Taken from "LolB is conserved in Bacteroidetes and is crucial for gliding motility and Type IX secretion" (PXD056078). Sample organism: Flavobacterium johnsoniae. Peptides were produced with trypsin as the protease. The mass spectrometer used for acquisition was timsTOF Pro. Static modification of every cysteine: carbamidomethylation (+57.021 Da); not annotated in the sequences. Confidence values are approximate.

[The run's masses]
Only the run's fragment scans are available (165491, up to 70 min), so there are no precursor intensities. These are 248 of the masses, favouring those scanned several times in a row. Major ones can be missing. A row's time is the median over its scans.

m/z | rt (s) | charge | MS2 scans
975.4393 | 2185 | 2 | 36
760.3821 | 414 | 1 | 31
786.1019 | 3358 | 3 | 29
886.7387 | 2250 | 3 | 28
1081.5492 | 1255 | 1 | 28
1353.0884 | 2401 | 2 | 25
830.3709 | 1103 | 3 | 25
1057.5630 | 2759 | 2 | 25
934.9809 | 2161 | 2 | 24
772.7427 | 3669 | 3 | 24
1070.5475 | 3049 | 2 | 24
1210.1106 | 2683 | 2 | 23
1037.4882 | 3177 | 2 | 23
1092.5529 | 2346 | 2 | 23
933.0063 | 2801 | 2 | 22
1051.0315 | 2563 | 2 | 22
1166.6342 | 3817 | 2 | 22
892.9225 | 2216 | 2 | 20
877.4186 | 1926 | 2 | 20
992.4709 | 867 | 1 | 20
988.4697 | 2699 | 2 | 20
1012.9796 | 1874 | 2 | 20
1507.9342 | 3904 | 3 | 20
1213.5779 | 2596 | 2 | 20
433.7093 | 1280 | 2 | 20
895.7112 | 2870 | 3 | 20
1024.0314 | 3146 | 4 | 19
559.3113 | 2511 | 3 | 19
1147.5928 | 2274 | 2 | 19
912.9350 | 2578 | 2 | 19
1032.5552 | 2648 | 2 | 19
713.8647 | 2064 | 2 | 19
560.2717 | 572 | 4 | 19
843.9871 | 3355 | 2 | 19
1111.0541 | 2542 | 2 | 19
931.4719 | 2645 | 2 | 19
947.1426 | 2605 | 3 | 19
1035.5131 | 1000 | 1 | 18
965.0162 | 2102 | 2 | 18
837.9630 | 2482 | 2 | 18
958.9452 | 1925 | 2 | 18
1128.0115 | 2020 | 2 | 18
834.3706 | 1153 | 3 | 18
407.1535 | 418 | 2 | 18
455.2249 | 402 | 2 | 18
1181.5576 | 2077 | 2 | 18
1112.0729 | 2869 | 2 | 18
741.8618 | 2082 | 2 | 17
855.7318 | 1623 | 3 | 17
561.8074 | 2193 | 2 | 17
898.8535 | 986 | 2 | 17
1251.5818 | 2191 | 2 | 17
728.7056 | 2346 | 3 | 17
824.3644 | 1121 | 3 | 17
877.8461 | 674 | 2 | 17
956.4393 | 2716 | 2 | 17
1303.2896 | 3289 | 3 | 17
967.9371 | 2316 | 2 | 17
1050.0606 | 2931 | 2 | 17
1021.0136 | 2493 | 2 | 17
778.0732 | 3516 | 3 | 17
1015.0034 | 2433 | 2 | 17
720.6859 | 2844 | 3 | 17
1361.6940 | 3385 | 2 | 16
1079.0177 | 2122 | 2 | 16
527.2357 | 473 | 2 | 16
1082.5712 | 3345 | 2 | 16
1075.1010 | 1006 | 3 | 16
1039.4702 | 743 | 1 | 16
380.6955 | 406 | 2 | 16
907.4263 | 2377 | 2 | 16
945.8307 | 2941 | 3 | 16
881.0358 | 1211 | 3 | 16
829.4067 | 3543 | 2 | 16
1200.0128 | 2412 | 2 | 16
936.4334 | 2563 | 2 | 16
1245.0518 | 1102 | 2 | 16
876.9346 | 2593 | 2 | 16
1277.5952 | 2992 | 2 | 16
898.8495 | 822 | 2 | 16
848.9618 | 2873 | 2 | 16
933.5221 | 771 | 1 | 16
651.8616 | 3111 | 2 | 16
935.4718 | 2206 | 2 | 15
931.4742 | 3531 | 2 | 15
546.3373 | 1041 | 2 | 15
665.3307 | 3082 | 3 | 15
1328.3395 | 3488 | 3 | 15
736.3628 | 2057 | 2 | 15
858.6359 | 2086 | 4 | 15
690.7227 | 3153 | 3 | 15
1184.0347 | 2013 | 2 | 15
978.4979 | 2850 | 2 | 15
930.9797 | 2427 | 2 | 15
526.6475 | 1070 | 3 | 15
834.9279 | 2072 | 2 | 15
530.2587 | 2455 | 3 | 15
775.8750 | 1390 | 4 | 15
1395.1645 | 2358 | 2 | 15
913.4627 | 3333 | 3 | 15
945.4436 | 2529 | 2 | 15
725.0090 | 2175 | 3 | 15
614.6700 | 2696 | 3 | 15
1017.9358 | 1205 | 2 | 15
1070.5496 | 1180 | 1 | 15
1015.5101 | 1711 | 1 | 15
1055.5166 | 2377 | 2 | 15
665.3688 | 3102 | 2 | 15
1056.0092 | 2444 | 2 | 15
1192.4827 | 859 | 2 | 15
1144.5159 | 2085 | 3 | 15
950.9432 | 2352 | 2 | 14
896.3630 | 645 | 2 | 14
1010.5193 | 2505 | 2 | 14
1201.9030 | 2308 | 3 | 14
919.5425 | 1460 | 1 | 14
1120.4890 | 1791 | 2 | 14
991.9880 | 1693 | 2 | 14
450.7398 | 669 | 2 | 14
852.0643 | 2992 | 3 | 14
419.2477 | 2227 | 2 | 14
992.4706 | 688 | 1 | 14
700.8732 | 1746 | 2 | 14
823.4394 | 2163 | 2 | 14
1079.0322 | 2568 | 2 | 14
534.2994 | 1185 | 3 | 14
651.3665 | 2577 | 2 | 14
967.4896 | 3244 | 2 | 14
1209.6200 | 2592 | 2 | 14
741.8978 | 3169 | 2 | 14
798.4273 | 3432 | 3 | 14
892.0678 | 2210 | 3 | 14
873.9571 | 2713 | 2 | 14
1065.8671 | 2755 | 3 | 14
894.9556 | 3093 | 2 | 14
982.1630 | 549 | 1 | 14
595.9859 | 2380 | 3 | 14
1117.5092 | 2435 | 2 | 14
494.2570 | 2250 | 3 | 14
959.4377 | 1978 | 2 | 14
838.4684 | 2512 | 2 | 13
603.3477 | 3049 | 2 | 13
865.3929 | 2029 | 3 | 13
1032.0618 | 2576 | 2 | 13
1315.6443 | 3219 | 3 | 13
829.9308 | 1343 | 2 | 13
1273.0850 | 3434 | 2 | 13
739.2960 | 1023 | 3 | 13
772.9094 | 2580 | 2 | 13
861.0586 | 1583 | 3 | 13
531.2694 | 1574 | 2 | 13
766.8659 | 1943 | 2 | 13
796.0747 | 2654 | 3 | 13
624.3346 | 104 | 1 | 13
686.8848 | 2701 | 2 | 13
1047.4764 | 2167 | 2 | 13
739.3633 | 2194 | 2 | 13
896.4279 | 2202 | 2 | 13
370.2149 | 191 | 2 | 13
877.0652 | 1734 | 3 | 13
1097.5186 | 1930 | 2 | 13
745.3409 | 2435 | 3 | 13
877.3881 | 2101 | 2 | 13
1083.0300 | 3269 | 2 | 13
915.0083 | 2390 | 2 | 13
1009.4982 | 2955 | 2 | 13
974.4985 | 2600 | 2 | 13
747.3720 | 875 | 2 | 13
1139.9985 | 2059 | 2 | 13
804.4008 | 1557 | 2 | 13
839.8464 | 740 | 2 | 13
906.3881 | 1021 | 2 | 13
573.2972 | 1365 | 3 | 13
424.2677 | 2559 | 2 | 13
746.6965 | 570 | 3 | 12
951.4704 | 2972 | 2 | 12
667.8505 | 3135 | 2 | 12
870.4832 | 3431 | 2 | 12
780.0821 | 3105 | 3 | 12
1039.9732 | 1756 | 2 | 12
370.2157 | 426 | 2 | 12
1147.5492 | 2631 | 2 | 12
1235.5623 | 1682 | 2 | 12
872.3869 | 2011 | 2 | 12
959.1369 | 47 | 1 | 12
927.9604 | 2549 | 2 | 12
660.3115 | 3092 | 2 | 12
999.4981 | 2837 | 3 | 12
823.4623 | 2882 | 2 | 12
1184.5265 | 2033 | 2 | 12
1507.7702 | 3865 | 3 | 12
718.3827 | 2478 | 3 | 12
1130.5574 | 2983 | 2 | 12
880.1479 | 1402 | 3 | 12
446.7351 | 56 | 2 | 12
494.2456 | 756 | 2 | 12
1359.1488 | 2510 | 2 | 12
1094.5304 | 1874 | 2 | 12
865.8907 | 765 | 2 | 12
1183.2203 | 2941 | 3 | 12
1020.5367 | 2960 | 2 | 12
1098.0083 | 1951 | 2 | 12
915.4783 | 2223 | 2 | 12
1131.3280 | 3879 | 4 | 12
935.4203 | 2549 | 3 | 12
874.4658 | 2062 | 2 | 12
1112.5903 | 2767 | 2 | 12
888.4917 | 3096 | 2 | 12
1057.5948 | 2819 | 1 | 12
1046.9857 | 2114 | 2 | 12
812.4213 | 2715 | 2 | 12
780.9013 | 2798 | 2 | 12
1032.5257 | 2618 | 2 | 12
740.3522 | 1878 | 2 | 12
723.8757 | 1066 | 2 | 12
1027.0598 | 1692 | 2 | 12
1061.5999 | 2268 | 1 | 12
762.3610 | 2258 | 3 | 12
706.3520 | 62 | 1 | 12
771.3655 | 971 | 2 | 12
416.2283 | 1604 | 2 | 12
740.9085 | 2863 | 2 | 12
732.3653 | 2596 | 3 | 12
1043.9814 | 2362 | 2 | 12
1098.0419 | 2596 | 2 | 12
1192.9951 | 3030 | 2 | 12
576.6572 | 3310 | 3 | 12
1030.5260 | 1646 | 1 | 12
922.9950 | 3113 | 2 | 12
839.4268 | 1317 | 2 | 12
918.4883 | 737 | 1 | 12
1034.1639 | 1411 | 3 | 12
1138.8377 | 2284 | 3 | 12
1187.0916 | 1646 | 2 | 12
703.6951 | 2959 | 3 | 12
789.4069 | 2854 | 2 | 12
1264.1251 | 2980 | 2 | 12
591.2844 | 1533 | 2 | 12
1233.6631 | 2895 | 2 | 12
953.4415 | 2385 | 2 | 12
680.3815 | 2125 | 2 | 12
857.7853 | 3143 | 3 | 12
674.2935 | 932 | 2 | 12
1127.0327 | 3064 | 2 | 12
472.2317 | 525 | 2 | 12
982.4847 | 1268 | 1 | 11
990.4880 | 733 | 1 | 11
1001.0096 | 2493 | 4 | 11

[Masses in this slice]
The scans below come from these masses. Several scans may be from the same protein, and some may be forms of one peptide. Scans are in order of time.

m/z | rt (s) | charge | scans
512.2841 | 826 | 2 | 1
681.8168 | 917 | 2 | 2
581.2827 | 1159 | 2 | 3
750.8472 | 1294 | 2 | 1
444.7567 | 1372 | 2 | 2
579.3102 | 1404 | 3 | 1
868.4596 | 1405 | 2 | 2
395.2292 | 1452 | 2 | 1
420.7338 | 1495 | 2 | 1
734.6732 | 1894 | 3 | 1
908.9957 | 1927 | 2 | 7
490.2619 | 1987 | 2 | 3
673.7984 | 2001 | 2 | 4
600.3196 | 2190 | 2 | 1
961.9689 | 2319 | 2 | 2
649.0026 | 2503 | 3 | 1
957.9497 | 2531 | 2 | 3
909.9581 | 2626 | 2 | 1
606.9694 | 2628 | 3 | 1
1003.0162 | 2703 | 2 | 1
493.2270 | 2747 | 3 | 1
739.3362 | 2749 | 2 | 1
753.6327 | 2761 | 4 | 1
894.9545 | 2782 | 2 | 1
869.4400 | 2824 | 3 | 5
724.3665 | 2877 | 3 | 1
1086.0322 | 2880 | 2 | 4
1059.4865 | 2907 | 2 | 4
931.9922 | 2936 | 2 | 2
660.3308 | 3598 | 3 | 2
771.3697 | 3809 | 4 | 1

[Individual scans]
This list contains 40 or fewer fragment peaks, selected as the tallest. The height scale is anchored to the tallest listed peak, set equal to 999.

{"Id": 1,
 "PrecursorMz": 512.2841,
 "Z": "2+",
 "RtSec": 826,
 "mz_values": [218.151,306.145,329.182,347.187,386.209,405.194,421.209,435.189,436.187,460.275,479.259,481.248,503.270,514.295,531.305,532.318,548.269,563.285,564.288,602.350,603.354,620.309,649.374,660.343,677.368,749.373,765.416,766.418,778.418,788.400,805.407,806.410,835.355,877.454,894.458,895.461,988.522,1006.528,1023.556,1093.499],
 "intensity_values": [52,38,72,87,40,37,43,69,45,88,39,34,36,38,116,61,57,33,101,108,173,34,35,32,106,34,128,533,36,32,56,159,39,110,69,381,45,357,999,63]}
Candidates, best first: no peptide assigned
Part of the spectrum fits: KEYAALEAK (2+, m/z 511.78): y(2)+ 218.151, b(3)+ 421.209, y(4)+ 460.275, b(5)+ 563.285, y(6)+ 602.350, y(7)+ 765.416, b(7)+ 805.407, y(8)+ 894.458

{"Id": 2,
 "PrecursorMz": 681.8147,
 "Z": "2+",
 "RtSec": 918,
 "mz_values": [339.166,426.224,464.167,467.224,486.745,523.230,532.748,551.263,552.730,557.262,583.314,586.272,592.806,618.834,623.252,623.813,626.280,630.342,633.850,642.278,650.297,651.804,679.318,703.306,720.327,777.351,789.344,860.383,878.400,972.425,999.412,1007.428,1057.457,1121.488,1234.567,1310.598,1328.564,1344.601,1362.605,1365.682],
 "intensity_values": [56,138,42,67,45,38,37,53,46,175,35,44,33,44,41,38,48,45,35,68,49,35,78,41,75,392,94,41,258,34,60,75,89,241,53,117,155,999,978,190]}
Candidates, best first:
- QLNETGYMHNR | 99%
Peak labels:
b(3)-NH3+: 339.166
y(3)+: 426.224
b(4)-H2O+: 467.224
y(9)-NH3++: 552.730
y(4)+: 557.262
b(5)+: 586.272
b(6)-NH3+: 626.280
y(5)-NH3+: 703.306
y(5)+: 720.327
y(6)+: 777.351
b(7)-NH3+: 789.344
y(7)-H2O+: 860.383
y(7)+: 878.400
y(8)+: 1007.428
b(9)-NH3+: 1057.457
y(9)+: 1121.488
y(10)+: 1234.567

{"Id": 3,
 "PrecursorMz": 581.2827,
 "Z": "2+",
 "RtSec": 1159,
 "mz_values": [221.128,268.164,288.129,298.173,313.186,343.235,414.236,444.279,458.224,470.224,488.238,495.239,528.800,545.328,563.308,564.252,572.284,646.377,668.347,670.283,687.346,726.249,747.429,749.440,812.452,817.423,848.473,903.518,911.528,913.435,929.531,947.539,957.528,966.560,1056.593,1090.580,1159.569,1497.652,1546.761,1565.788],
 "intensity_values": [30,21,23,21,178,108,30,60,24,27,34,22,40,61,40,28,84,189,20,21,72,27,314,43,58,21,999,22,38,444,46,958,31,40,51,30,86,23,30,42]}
Candidates, best first:
- TFPEENAPTR | 60%
Peak labels:
a(2)+: 221.128
p-H2O++: 572.284
y(6)+: 687.346
y(8)+: 913.435
Apparently also in the isolation window: NVVTTTTTPVK (2+, m/z 580.83): b(3)+ 313.186, y(3)+ 343.235, b(4)+ 414.236, y(4)+ 444.279, y(5)+ 545.328, y(6)+ 646.377, y(7)+ 747.429, y(8)+ 848.473, y(9)+ 947.539

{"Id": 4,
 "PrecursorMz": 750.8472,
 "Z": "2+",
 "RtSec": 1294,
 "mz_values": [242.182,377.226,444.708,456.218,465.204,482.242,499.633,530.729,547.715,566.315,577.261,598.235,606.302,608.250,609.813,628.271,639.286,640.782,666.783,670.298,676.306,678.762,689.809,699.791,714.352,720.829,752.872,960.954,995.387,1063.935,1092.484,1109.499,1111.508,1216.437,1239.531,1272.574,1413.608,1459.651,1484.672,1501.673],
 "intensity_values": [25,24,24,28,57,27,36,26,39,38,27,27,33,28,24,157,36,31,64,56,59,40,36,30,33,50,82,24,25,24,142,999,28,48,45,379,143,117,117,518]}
Candidates, best first:
- EVYPNGNVYCGTK | 90%
Peak labels:
y(4)+: 465.204
y(5)+: 628.271
y(10)-NH3+: 1092.484
y(10)+: 1109.499
y(11)+: 1272.574

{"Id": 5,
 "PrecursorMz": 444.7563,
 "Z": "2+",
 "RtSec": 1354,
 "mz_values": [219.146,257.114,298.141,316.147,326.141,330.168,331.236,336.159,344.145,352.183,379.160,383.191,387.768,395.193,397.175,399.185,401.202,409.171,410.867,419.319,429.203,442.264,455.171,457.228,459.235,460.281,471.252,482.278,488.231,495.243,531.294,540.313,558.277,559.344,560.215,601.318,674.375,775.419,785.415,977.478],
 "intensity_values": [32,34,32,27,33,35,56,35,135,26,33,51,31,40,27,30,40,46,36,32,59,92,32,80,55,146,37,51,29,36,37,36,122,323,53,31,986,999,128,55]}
Candidates, best first:
- LTDVELAK | 99%
Peak labels:
b(3)+: 330.168
y(3)+: 331.236
int(DVE): 344.145
y(4)-H2O+: 442.264
int(DVEL): 457.228
y(4)+: 460.281
b(5)+: 558.277
y(5)+: 559.344
y(6)+: 674.375
y(7)+: 775.419

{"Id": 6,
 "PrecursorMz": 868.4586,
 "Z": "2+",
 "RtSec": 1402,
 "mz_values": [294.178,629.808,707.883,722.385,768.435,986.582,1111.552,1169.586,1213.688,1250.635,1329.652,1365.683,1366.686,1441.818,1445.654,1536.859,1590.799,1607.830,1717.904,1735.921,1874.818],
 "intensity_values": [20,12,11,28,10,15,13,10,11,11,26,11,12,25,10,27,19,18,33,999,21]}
Candidates, best first:
- AEGINEHHKIEAIFK | 90%
Peak labels:
y(2)+: 294.178
b(11)++: 629.808
y(13)++: 768.435
b(10)-H2O+: 1111.552
b(12)+: 1329.652
p+: 1735.921

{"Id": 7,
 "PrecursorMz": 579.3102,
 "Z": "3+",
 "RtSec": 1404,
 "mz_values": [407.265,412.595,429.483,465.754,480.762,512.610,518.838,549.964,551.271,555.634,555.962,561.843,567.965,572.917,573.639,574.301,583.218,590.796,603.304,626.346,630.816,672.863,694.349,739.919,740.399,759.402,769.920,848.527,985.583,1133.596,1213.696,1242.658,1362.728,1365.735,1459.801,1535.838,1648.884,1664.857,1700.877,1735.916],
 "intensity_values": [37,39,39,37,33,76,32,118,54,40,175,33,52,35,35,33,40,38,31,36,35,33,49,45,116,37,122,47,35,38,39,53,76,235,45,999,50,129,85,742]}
Candidates, best first:
- AEGINEHHKIEAIFK | 99%
Peak labels:
y(3)+: 407.265
y(14)+++: 555.634
p-NH3+++: 573.639
y(10)++: 626.346
y(12)++: 739.919
y(7)+: 848.527
y(8)+: 985.583
y(11)+: 1365.735
y(13)+: 1535.838
y(14)+: 1664.857
p+: 1735.916

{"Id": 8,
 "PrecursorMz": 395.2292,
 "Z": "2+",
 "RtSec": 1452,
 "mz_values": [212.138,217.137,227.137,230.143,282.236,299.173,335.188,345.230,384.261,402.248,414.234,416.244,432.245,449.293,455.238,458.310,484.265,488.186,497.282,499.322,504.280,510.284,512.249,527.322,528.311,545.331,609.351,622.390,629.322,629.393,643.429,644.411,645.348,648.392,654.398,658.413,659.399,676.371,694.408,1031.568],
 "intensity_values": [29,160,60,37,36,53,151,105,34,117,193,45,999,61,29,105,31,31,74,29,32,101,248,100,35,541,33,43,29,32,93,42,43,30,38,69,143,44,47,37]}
Candidates, best first:
- MILPSTK | 98%
Peak labels:
a(2)+: 217.137
y(3)+: 335.188
y(4)-H2O+: 414.234
y(4)+: 432.245
y(5)-H2O+: 527.322
y(5)-NH3+: 528.311
y(5)+: 545.331
y(6)+: 658.413

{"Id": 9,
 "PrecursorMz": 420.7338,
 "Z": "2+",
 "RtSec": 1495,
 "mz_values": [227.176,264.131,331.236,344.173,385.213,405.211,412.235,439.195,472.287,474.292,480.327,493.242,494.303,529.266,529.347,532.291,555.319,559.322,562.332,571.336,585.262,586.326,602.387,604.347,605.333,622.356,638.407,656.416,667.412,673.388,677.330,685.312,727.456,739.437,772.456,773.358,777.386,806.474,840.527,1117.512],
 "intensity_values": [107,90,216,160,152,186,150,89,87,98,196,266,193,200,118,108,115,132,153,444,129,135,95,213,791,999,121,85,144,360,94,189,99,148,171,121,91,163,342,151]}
Candidates, best first:
- AFQYLAK | 85%
Peak labels:
y(3)+: 331.236
y(6)++: 385.213
int(QYL): 405.211
int(FQY): 439.195
y(4)+: 494.303
y(5)-NH3+: 605.333
y(5)+: 622.356
b(6)-NH3+: 677.330

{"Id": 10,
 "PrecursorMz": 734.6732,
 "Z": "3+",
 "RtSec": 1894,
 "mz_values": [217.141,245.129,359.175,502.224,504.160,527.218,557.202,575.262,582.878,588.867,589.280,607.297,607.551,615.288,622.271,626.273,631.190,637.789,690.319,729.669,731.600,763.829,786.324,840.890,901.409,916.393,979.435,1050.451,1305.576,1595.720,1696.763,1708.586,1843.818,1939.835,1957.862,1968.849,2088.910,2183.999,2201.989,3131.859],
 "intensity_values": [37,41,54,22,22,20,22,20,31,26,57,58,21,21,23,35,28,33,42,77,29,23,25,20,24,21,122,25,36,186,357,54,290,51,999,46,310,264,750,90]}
Candidates, best first:
- IMNFTTDKPDEDDYQIEK | 90%
Peak labels:
a(2)+: 217.141
b(2)+: 245.129
b(3)+: 359.175
b(5)-H2O+: 589.280
b(5)+: 607.297
y(10)++: 626.273
b(11)-H2O++: 637.789
y(11)++: 690.319
y(16)++: 979.435
y(13)+: 1595.720
y(14)+: 1696.763
y(15)+: 1843.818
y(16)-H2O+: 1939.835
y(16)+: 1957.862
y(17)+: 2088.910
p+: 2201.989

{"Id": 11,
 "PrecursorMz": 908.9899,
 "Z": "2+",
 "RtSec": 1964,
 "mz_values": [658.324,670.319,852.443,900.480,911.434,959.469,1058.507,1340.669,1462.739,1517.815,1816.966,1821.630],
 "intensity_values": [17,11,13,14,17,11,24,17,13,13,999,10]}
Candidates, best first:
- IKVDSDSDVVNANSLIK | 60%
Peak labels:
b(13)-H2O++: 670.319
y(16)++: 852.443
p-NH3++: 900.480
b(9)+: 959.469
p+: 1816.966

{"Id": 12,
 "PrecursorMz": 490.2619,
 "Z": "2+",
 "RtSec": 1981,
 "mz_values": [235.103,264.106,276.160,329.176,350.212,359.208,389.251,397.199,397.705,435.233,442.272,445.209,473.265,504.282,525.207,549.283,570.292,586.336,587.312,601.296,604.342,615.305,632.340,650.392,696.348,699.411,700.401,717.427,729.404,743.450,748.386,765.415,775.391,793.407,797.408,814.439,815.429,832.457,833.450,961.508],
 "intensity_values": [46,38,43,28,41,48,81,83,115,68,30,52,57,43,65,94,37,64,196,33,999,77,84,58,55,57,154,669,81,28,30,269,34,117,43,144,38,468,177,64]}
Candidates, best first: unassigned

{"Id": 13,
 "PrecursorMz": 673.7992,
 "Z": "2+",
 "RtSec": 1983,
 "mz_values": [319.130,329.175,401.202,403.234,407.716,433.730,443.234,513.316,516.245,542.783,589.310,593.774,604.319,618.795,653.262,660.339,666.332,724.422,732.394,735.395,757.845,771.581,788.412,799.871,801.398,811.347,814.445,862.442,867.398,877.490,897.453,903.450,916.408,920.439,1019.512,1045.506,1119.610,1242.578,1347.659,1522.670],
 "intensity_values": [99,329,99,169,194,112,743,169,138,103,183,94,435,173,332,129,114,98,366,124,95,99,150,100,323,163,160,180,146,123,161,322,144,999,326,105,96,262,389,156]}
Candidates, best first: no peptide assigned

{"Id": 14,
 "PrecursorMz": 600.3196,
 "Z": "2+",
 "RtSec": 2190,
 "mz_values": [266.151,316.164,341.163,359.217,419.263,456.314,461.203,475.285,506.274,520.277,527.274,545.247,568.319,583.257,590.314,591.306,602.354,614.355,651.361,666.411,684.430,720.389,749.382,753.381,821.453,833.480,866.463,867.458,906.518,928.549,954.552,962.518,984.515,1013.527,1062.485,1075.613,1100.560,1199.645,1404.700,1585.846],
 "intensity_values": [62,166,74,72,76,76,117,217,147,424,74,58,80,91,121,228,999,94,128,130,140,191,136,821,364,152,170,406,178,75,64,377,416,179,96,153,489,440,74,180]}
Candidates, best first:
- VSFIYDSLQK | 99%
Peak labels:
b(3)-H2O+: 316.164
y(4)+: 475.285
y(5)+: 590.314
p-H2O++: 591.306
y(6)+: 753.381
y(7)+: 866.463
y(8)+: 1013.527
y(9)+: 1100.560

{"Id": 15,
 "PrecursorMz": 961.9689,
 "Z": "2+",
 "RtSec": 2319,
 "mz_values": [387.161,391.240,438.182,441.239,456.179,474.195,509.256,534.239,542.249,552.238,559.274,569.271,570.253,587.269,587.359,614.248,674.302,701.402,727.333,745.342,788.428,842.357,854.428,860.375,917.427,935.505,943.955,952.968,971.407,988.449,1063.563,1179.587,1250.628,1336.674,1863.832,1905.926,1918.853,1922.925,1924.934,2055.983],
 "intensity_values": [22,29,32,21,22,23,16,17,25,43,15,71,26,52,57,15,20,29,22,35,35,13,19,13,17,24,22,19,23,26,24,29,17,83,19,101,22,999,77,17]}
Candidates, best first:
- SQGNSISADGAFSNPVLMK | 99%
Peak labels:
b(4)+: 387.161
y(3)+: 391.240
b(5)-H2O+: 456.179
b(5)+: 474.195
b(6)-H2O+: 569.271
b(6)-NH3+: 570.253
b(6)+: 587.269
y(5)+: 587.359
b(7)+: 674.302
y(6)+: 701.402
b(8)-H2O+: 727.333
b(8)+: 745.342
y(7)+: 788.428
b(9)-H2O+: 842.357
y(17)++: 854.428
b(9)+: 860.375
y(8)+: 935.505
p-H2O++: 952.968
b(11)-NH3+: 971.407
b(11)+: 988.449
y(10)+: 1063.563
y(13)+: 1336.674
p+: 1922.925

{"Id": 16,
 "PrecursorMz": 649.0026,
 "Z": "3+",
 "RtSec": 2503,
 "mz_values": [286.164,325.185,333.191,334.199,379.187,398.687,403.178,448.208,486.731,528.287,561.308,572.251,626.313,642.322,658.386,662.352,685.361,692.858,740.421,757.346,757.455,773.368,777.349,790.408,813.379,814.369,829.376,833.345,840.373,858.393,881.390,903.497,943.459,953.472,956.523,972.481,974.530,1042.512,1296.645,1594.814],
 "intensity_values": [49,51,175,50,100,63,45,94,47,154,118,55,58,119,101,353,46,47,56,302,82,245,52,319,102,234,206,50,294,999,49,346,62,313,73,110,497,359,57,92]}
Candidates, best first:
- REELNDTIALQTIDWK | 99%
Peak labels:
y(2)+: 333.191
b(4)+: 528.287
y(4)+: 561.308
b(5)+: 642.322
y(5)+: 662.352
b(12)++: 692.858
b(6)+: 757.346
y(6)+: 790.408
b(7)-H2O+: 840.373
b(7)+: 858.393
y(7)+: 903.497
b(8)-H2O+: 953.472
y(8)-H2O+: 956.523
y(8)+: 974.530
b(9)+: 1042.512
b(14)-H2O+: 1594.814

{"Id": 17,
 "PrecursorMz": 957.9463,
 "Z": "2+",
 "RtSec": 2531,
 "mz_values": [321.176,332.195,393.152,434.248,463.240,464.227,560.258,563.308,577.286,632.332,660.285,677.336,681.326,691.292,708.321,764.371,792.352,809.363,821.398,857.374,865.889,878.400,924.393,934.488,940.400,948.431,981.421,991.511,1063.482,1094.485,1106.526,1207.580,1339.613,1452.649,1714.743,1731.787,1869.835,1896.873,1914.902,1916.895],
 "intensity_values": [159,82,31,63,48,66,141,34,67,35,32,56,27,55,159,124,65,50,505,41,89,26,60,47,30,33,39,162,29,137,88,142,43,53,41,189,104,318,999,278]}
Candidates, best first:
- AIFMNMTDGIGSNEISSK | 99%
Peak labels:
y(3)+: 321.176
b(3)+: 332.195
b(4)+: 463.240
b(5)-NH3+: 560.258
y(5)+: 563.308
b(5)+: 577.286
y(6)+: 677.336
b(6)-NH3+: 691.292
b(6)+: 708.321
y(7)+: 764.371
y(15)++: 792.352
b(7)+: 809.363
y(8)+: 821.398
y(16)-NH3++: 857.374
y(16)++: 865.889
b(8)+: 924.393
y(9)+: 934.488
b(9)+: 981.421
y(10)+: 991.511
b(10)+: 1094.485
y(11)+: 1106.526
y(12)+: 1207.580
y(14)+: 1452.649

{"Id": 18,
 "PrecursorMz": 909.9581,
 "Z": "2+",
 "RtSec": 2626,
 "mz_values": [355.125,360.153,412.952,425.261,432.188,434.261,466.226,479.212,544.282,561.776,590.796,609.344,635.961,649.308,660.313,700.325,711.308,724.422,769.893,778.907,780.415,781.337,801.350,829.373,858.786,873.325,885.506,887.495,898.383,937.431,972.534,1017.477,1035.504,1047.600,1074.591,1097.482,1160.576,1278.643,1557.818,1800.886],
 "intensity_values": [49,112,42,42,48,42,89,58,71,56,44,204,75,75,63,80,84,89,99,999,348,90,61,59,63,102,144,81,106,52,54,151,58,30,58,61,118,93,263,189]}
Candidates, best first:
- DFPALDSTSYLSPHLR | 99%
Peak labels:
b(3)+: 360.153
y(3)+: 425.261
b(5)+: 544.282
y(5)+: 609.344
y(14)-H2O++: 769.893
y(14)++: 778.907
b(8)-H2O+: 829.373
y(7)+: 885.506
y(8)+: 972.534
b(10)+: 1097.482

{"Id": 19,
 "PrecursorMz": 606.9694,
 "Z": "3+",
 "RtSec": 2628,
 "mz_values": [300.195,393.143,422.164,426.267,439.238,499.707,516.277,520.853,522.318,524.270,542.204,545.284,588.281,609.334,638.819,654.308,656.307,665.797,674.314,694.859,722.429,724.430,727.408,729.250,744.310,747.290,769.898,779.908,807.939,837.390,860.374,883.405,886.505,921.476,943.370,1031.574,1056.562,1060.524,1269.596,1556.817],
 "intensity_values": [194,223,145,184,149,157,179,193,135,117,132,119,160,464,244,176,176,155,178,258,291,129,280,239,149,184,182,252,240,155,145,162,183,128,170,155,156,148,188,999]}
Candidates, best first:
- DFPALDSTSYLSPHLR | 90%
Peak labels:
y(4)+: 522.318
y(12)++: 694.859
y(6)+: 722.429
y(14)-H2O++: 769.898
y(9)-NH3+: 1056.562
y(14)+: 1556.817

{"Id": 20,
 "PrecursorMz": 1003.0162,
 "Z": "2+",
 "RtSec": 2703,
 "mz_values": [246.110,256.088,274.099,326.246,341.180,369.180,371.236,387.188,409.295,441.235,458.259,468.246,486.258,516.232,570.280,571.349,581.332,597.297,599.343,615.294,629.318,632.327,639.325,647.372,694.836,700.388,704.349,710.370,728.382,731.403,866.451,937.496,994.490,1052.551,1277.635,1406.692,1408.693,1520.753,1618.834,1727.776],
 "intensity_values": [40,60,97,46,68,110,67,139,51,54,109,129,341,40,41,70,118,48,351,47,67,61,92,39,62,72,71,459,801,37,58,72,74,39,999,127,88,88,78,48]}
Candidates, best first:
- DGTIVLEPENYQLDSLAK | 90%
Peak labels:
a(3)+: 246.110
b(3)-H2O+: 256.088
b(3)+: 274.099
int(IVL): 326.246
b(4)-H2O+: 369.180
b(4)+: 387.188
a(5)+: 458.259
b(5)-H2O+: 468.246
b(5)+: 486.258
a(6)+: 571.349
b(6)-H2O+: 581.332
b(6)+: 599.343
y(11)++: 639.325
y(12)-H2O++: 694.836
a(7)+: 700.388
b(7)-H2O+: 710.370
b(7)+: 728.382
y(15)++: 866.451
y(8)+: 937.496
p-NH3++: 994.490
y(11)+: 1277.635
y(12)+: 1406.692
y(14)+: 1618.834

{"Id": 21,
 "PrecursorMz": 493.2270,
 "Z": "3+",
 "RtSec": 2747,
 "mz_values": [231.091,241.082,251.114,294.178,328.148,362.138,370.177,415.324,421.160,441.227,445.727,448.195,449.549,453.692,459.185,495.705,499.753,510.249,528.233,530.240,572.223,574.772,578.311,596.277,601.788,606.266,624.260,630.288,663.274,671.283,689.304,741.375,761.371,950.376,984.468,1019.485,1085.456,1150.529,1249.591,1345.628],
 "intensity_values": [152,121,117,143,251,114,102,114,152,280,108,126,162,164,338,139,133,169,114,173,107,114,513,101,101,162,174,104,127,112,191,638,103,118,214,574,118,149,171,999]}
Candidates, best first:
- MPTEMFYHFFK | 99%
Peak labels:
y(2)+: 294.178
int(TEM): 362.138
y(10)+++: 449.549
b(4)+: 459.185
y(7)++: 510.249
b(5)-H2O+: 572.223
y(8)++: 574.772
y(4)+: 578.311
int(PTEMF): 606.266
y(5)+: 741.375
y(7)+: 1019.485
y(9)+: 1249.591

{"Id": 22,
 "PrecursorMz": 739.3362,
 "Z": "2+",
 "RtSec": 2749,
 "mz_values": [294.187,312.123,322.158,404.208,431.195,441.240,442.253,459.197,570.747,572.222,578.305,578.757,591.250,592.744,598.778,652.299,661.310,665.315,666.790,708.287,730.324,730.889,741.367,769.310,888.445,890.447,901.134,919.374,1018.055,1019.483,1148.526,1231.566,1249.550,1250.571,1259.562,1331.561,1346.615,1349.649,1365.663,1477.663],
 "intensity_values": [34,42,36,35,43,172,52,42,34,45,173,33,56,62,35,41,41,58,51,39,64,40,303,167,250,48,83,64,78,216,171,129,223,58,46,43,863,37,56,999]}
The same neutral mass as scan 21, at another charge and at about the same time. Shared peaks include that scan's b(4)+, y(4)+, y(5)+ and y(7)+.
Candidates, best first:
- MPTEMFYHFFK | 99%
Peak labels:
y(2)+: 294.187
a(4)+: 431.195
b(4)+: 459.197
b(5)-H2O+: 572.222
y(4)+: 578.305
b(9)++: 592.744
y(10)-NH3++: 665.315
p-H2O++: 730.324
y(5)+: 741.367
y(6)+: 888.445
y(7)+: 1019.483
y(8)+: 1148.526
y(9)-H2O+: 1231.566
y(9)+: 1249.550
b(10)+: 1331.561
y(10)+: 1346.615
p+: 1477.663

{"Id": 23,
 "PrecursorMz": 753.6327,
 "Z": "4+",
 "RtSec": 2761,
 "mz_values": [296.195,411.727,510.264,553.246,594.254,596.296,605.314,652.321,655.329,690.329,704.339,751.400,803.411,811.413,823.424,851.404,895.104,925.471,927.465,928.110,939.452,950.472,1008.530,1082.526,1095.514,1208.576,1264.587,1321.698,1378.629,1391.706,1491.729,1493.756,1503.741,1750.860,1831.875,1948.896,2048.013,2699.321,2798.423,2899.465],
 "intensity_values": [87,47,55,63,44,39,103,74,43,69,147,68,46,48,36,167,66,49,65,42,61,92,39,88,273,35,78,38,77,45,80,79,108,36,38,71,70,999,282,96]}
Candidates, best first: not identified

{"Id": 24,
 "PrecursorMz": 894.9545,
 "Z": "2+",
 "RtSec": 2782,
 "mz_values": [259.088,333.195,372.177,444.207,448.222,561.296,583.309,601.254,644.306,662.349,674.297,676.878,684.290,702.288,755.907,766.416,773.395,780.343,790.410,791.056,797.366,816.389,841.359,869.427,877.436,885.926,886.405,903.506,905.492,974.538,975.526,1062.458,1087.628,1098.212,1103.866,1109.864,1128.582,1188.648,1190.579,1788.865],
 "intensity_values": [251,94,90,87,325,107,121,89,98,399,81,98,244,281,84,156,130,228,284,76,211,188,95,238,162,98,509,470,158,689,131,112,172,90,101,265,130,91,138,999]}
Compared with scan 16, the neutral mass is about 156.09 Da lighter. Recurring here: scan 16's y(2)+, y(4)+, y(5)+, y(6)+, y(7)+ and y(8)+. Shifted by that mass: scan 16's b(6)+ to 601.254 (b(5)+ here), b(7)+ to 702.288 (b(6)+ here), b(9)+ to 886.405 (b(8)+ here).
Candidates, best first:
- EELNDTIALQTIDWK | 99%
Peak labels:
b(2)+: 259.088
y(2)+: 333.195
b(3)+: 372.177
int(LNDT): 444.207
y(3)+: 448.222
y(4)+: 561.296
b(5)+: 601.254
y(5)+: 662.349
a(6)+: 674.297
b(6)-H2O+: 684.290
b(6)+: 702.288
y(6)-NH3+: 773.395
y(6)+: 790.410
b(7)-H2O+: 797.366
b(8)+: 886.405
y(7)+: 903.506
y(8)+: 974.538
y(9)+: 1087.628
y(10)+: 1188.648

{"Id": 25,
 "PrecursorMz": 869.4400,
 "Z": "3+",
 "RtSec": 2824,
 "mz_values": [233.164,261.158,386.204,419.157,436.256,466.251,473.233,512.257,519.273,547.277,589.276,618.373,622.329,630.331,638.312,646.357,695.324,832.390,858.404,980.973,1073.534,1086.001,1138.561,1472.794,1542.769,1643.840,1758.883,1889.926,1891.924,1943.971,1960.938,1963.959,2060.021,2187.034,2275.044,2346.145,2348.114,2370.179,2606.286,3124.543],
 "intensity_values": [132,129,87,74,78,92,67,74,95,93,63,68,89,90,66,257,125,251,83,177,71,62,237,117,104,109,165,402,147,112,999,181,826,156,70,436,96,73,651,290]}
Candidates, best first: no confident match

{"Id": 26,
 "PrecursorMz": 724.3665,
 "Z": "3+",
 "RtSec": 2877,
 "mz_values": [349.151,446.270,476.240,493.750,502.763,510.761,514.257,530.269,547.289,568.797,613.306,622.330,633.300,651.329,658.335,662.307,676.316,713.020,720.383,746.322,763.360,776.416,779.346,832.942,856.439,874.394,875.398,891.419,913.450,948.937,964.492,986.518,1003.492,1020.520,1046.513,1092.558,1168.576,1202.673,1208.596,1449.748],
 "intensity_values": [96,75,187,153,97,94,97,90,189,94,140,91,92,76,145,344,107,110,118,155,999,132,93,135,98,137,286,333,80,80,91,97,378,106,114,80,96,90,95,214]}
Candidates, best first:
- SFNTTVELAGFLQTDASNQK | 90%
Peak labels:
b(3)+: 349.151
y(4)+: 476.240
y(9)-H2O++: 493.750
y(9)++: 502.763
y(5)+: 547.289
b(6)-NH3+: 633.300
y(6)+: 662.307
y(7)-NH3+: 746.322
y(7)+: 763.360
b(7)+: 779.346
y(8)-NH3+: 874.394
b(8)-NH3+: 875.398
y(8)+: 891.419
b(10)-NH3+: 1003.492
b(10)+: 1020.520
y(11)+: 1208.596

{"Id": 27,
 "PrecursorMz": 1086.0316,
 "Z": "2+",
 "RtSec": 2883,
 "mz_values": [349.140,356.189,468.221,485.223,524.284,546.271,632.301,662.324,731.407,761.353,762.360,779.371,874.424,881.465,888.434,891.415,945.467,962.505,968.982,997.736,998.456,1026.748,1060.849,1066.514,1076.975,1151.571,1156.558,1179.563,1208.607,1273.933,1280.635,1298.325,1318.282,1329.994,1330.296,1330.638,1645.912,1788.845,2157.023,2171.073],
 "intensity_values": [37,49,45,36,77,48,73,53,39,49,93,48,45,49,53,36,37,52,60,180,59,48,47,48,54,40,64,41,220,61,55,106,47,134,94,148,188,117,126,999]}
Candidates, best first:
- SFNTTVELAGFLQTDASNQK | 90%
Peak labels:
b(6)-H2O+: 632.301
b(7)-H2O+: 761.353
b(7)+: 779.371
b(8)-H2O+: 874.424
y(8)+: 891.415
b(9)-H2O+: 945.467
y(18)++: 968.982
y(10)+: 1151.571
y(11)+: 1208.607
b(12)+: 1280.635
p+: 2171.073

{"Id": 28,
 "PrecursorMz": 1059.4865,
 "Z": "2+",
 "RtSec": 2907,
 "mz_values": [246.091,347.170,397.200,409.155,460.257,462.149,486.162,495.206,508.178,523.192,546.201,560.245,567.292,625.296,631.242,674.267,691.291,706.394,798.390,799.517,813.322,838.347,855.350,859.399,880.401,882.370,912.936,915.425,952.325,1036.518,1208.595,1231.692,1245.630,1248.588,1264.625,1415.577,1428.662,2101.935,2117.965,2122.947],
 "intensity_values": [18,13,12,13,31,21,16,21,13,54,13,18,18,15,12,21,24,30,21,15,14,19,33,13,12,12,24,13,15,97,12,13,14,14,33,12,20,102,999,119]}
Candidates, best first:
- YMNNPAYDLENSFVLGDR | 90%
Peak labels:
y(3)+: 347.170
b(3)+: 409.155
y(4)+: 460.257
a(4)+: 495.206
b(4)+: 523.192
b(6)-NH3+: 674.267
b(6)+: 691.291
y(6)+: 706.394
y(14)++: 798.390
y(9)+: 1036.518
y(11)+: 1264.625
p+: 2117.965

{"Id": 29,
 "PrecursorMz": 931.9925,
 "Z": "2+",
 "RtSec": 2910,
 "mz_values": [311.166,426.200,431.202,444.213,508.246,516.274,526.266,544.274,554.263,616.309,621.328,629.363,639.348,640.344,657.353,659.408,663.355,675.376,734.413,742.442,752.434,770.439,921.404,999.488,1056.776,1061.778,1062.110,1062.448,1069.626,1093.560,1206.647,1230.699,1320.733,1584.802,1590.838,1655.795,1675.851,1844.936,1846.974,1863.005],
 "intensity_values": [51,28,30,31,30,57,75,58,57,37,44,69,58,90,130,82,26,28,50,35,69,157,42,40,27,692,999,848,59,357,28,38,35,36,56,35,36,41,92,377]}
Candidates, best first: no confident match

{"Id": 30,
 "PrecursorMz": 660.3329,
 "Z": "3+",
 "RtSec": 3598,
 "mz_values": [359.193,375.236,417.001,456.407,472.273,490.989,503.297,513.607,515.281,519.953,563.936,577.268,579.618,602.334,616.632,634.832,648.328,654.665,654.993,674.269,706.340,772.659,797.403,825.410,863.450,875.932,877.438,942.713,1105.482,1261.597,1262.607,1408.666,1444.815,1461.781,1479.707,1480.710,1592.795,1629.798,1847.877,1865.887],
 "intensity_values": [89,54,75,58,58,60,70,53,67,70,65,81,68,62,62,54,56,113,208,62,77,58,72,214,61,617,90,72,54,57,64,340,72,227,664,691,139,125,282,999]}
Candidates, best first:
- IDTGIAFFDHMLDQISR | 99%
Peak labels:
y(3)+: 375.236
y(4)+: 503.297
y(14)++: 825.410
y(15)++: 875.932
y(10)+: 1261.597
y(10)+ M+1: 1262.607
y(11)+: 1408.666
y(12)+: 1479.707
y(12)+ M+1: 1480.710
y(13)+: 1592.795
y(16)-H2O+: 1847.877
y(16)+: 1865.887

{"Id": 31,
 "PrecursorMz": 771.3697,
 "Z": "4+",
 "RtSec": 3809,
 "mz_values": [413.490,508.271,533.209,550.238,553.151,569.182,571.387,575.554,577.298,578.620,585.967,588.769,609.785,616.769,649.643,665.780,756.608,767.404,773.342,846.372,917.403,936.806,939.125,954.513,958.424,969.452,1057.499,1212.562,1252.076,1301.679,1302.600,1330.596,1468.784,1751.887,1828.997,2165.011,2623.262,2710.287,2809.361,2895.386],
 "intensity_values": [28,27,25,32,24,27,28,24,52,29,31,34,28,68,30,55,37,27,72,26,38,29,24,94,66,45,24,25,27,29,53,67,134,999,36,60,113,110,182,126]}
Candidates, best first: not identified

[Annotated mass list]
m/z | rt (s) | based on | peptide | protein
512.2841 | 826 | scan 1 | unknown | -
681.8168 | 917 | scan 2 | QLNETGYMHNR | Deoxyribodipyrimidine photo-lyase (A0A1M5KF81)
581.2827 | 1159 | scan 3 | TFPEENAPTR (uncertain) | hisB, if the peptide is right
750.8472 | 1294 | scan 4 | EVYPNGNVYCGTK | NADP-dependent 3-hydroxy acid dehydrogenase YdfG (A0A1M5S394)
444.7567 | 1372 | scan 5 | LTDVELAK | hisB
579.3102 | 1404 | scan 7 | AEGINEHHKIEAIFK | hisB
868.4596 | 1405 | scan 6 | AEGINEHHKIEAIFK | hisB
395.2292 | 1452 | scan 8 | MILPSTK | hisB
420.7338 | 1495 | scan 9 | AFQYLAK | hisB
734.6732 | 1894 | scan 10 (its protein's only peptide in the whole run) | IMNFTTDKPDEDDYQIEK | Probable peptidoglycan glycosyltransferase FtsW (A0A1J7BTP9) (rests on one peptide)
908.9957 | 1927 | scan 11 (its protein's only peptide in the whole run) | IKVDSDSDVVNANSLIK (uncertain) | NERD domain protein (A5FDL0), if the peptide is right (rests on one peptide)
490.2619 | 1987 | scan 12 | unknown | -
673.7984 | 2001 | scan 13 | unknown | -
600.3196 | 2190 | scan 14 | VSFIYDSLQK | Deoxyribodipyrimidine photo-lyase (A0A1M5KF81)
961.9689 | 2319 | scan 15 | SQGNSISADGAFSNPVLMK | MFS transporter, NHS family, xanthosine permease (A0A1M5V203)
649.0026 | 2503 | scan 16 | REELNDTIALQTIDWK | hisB
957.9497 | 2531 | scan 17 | AIFMNMTDGIGSNEISSK | hisB
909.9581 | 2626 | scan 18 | DFPALDSTSYLSPHLR | Deoxyribodipyrimidine photo-lyase (A0A1M5KF81)
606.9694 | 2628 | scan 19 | DFPALDSTSYLSPHLR | Deoxyribodipyrimidine photo-lyase (A0A1M5KF81)
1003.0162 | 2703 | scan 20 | DGTIVLEPENYQLDSLAK | hisB
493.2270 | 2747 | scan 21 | MPTEMFYHFFK | hisB
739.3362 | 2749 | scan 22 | MPTEMFYHFFK | hisB
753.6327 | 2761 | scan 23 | unknown | -
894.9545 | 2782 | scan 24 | EELNDTIALQTIDWK | hisB
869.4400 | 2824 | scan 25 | unknown | -
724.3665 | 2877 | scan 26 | SFNTTVELAGFLQTDASNQK | MFS transporter, NHS family, xanthosine permease (A0A1M5V203)
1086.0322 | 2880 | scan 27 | SFNTTVELAGFLQTDASNQK | MFS transporter, NHS family, xanthosine permease (A0A1M5V203)
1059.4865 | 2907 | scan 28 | YMNNPAYDLENSFVLGDR | hisB
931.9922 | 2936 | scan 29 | unknown | -
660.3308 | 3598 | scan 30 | IDTGIAFFDHMLDQISR | hisB
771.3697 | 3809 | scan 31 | unknown | -

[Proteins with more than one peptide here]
- Scans 2, 14, 18 and 19: 3 peptides of Deoxyribodipyrimidine photo-lyase (SAMN05444388_10343, A0A1M5KF81). These scans cover residues 59-68, 223-238 and 318-328 of its 436 residues.
- Scans 5, 6, 7, 8, 9, 16, 17, 20, 21, 22, 24, 28 and 30: 11 peptides of Histidine biosynthesis bifunctional protein HisB (hisB, A5FFX9). These scans cover residues 10-27, 34-40, 113-138, 144-177, 215-231, 314-324, 338-352 and 369-375 of its 378 residues. Scan 3 may belong here too.
- Scans 15, 26 and 27: 2 peptides of MFS transporter, NHS family, xanthosine permease (SAMN05444388_11599, A0A1M5V203). These scans cover residues 376-395 and 402-420 of its 458 residues.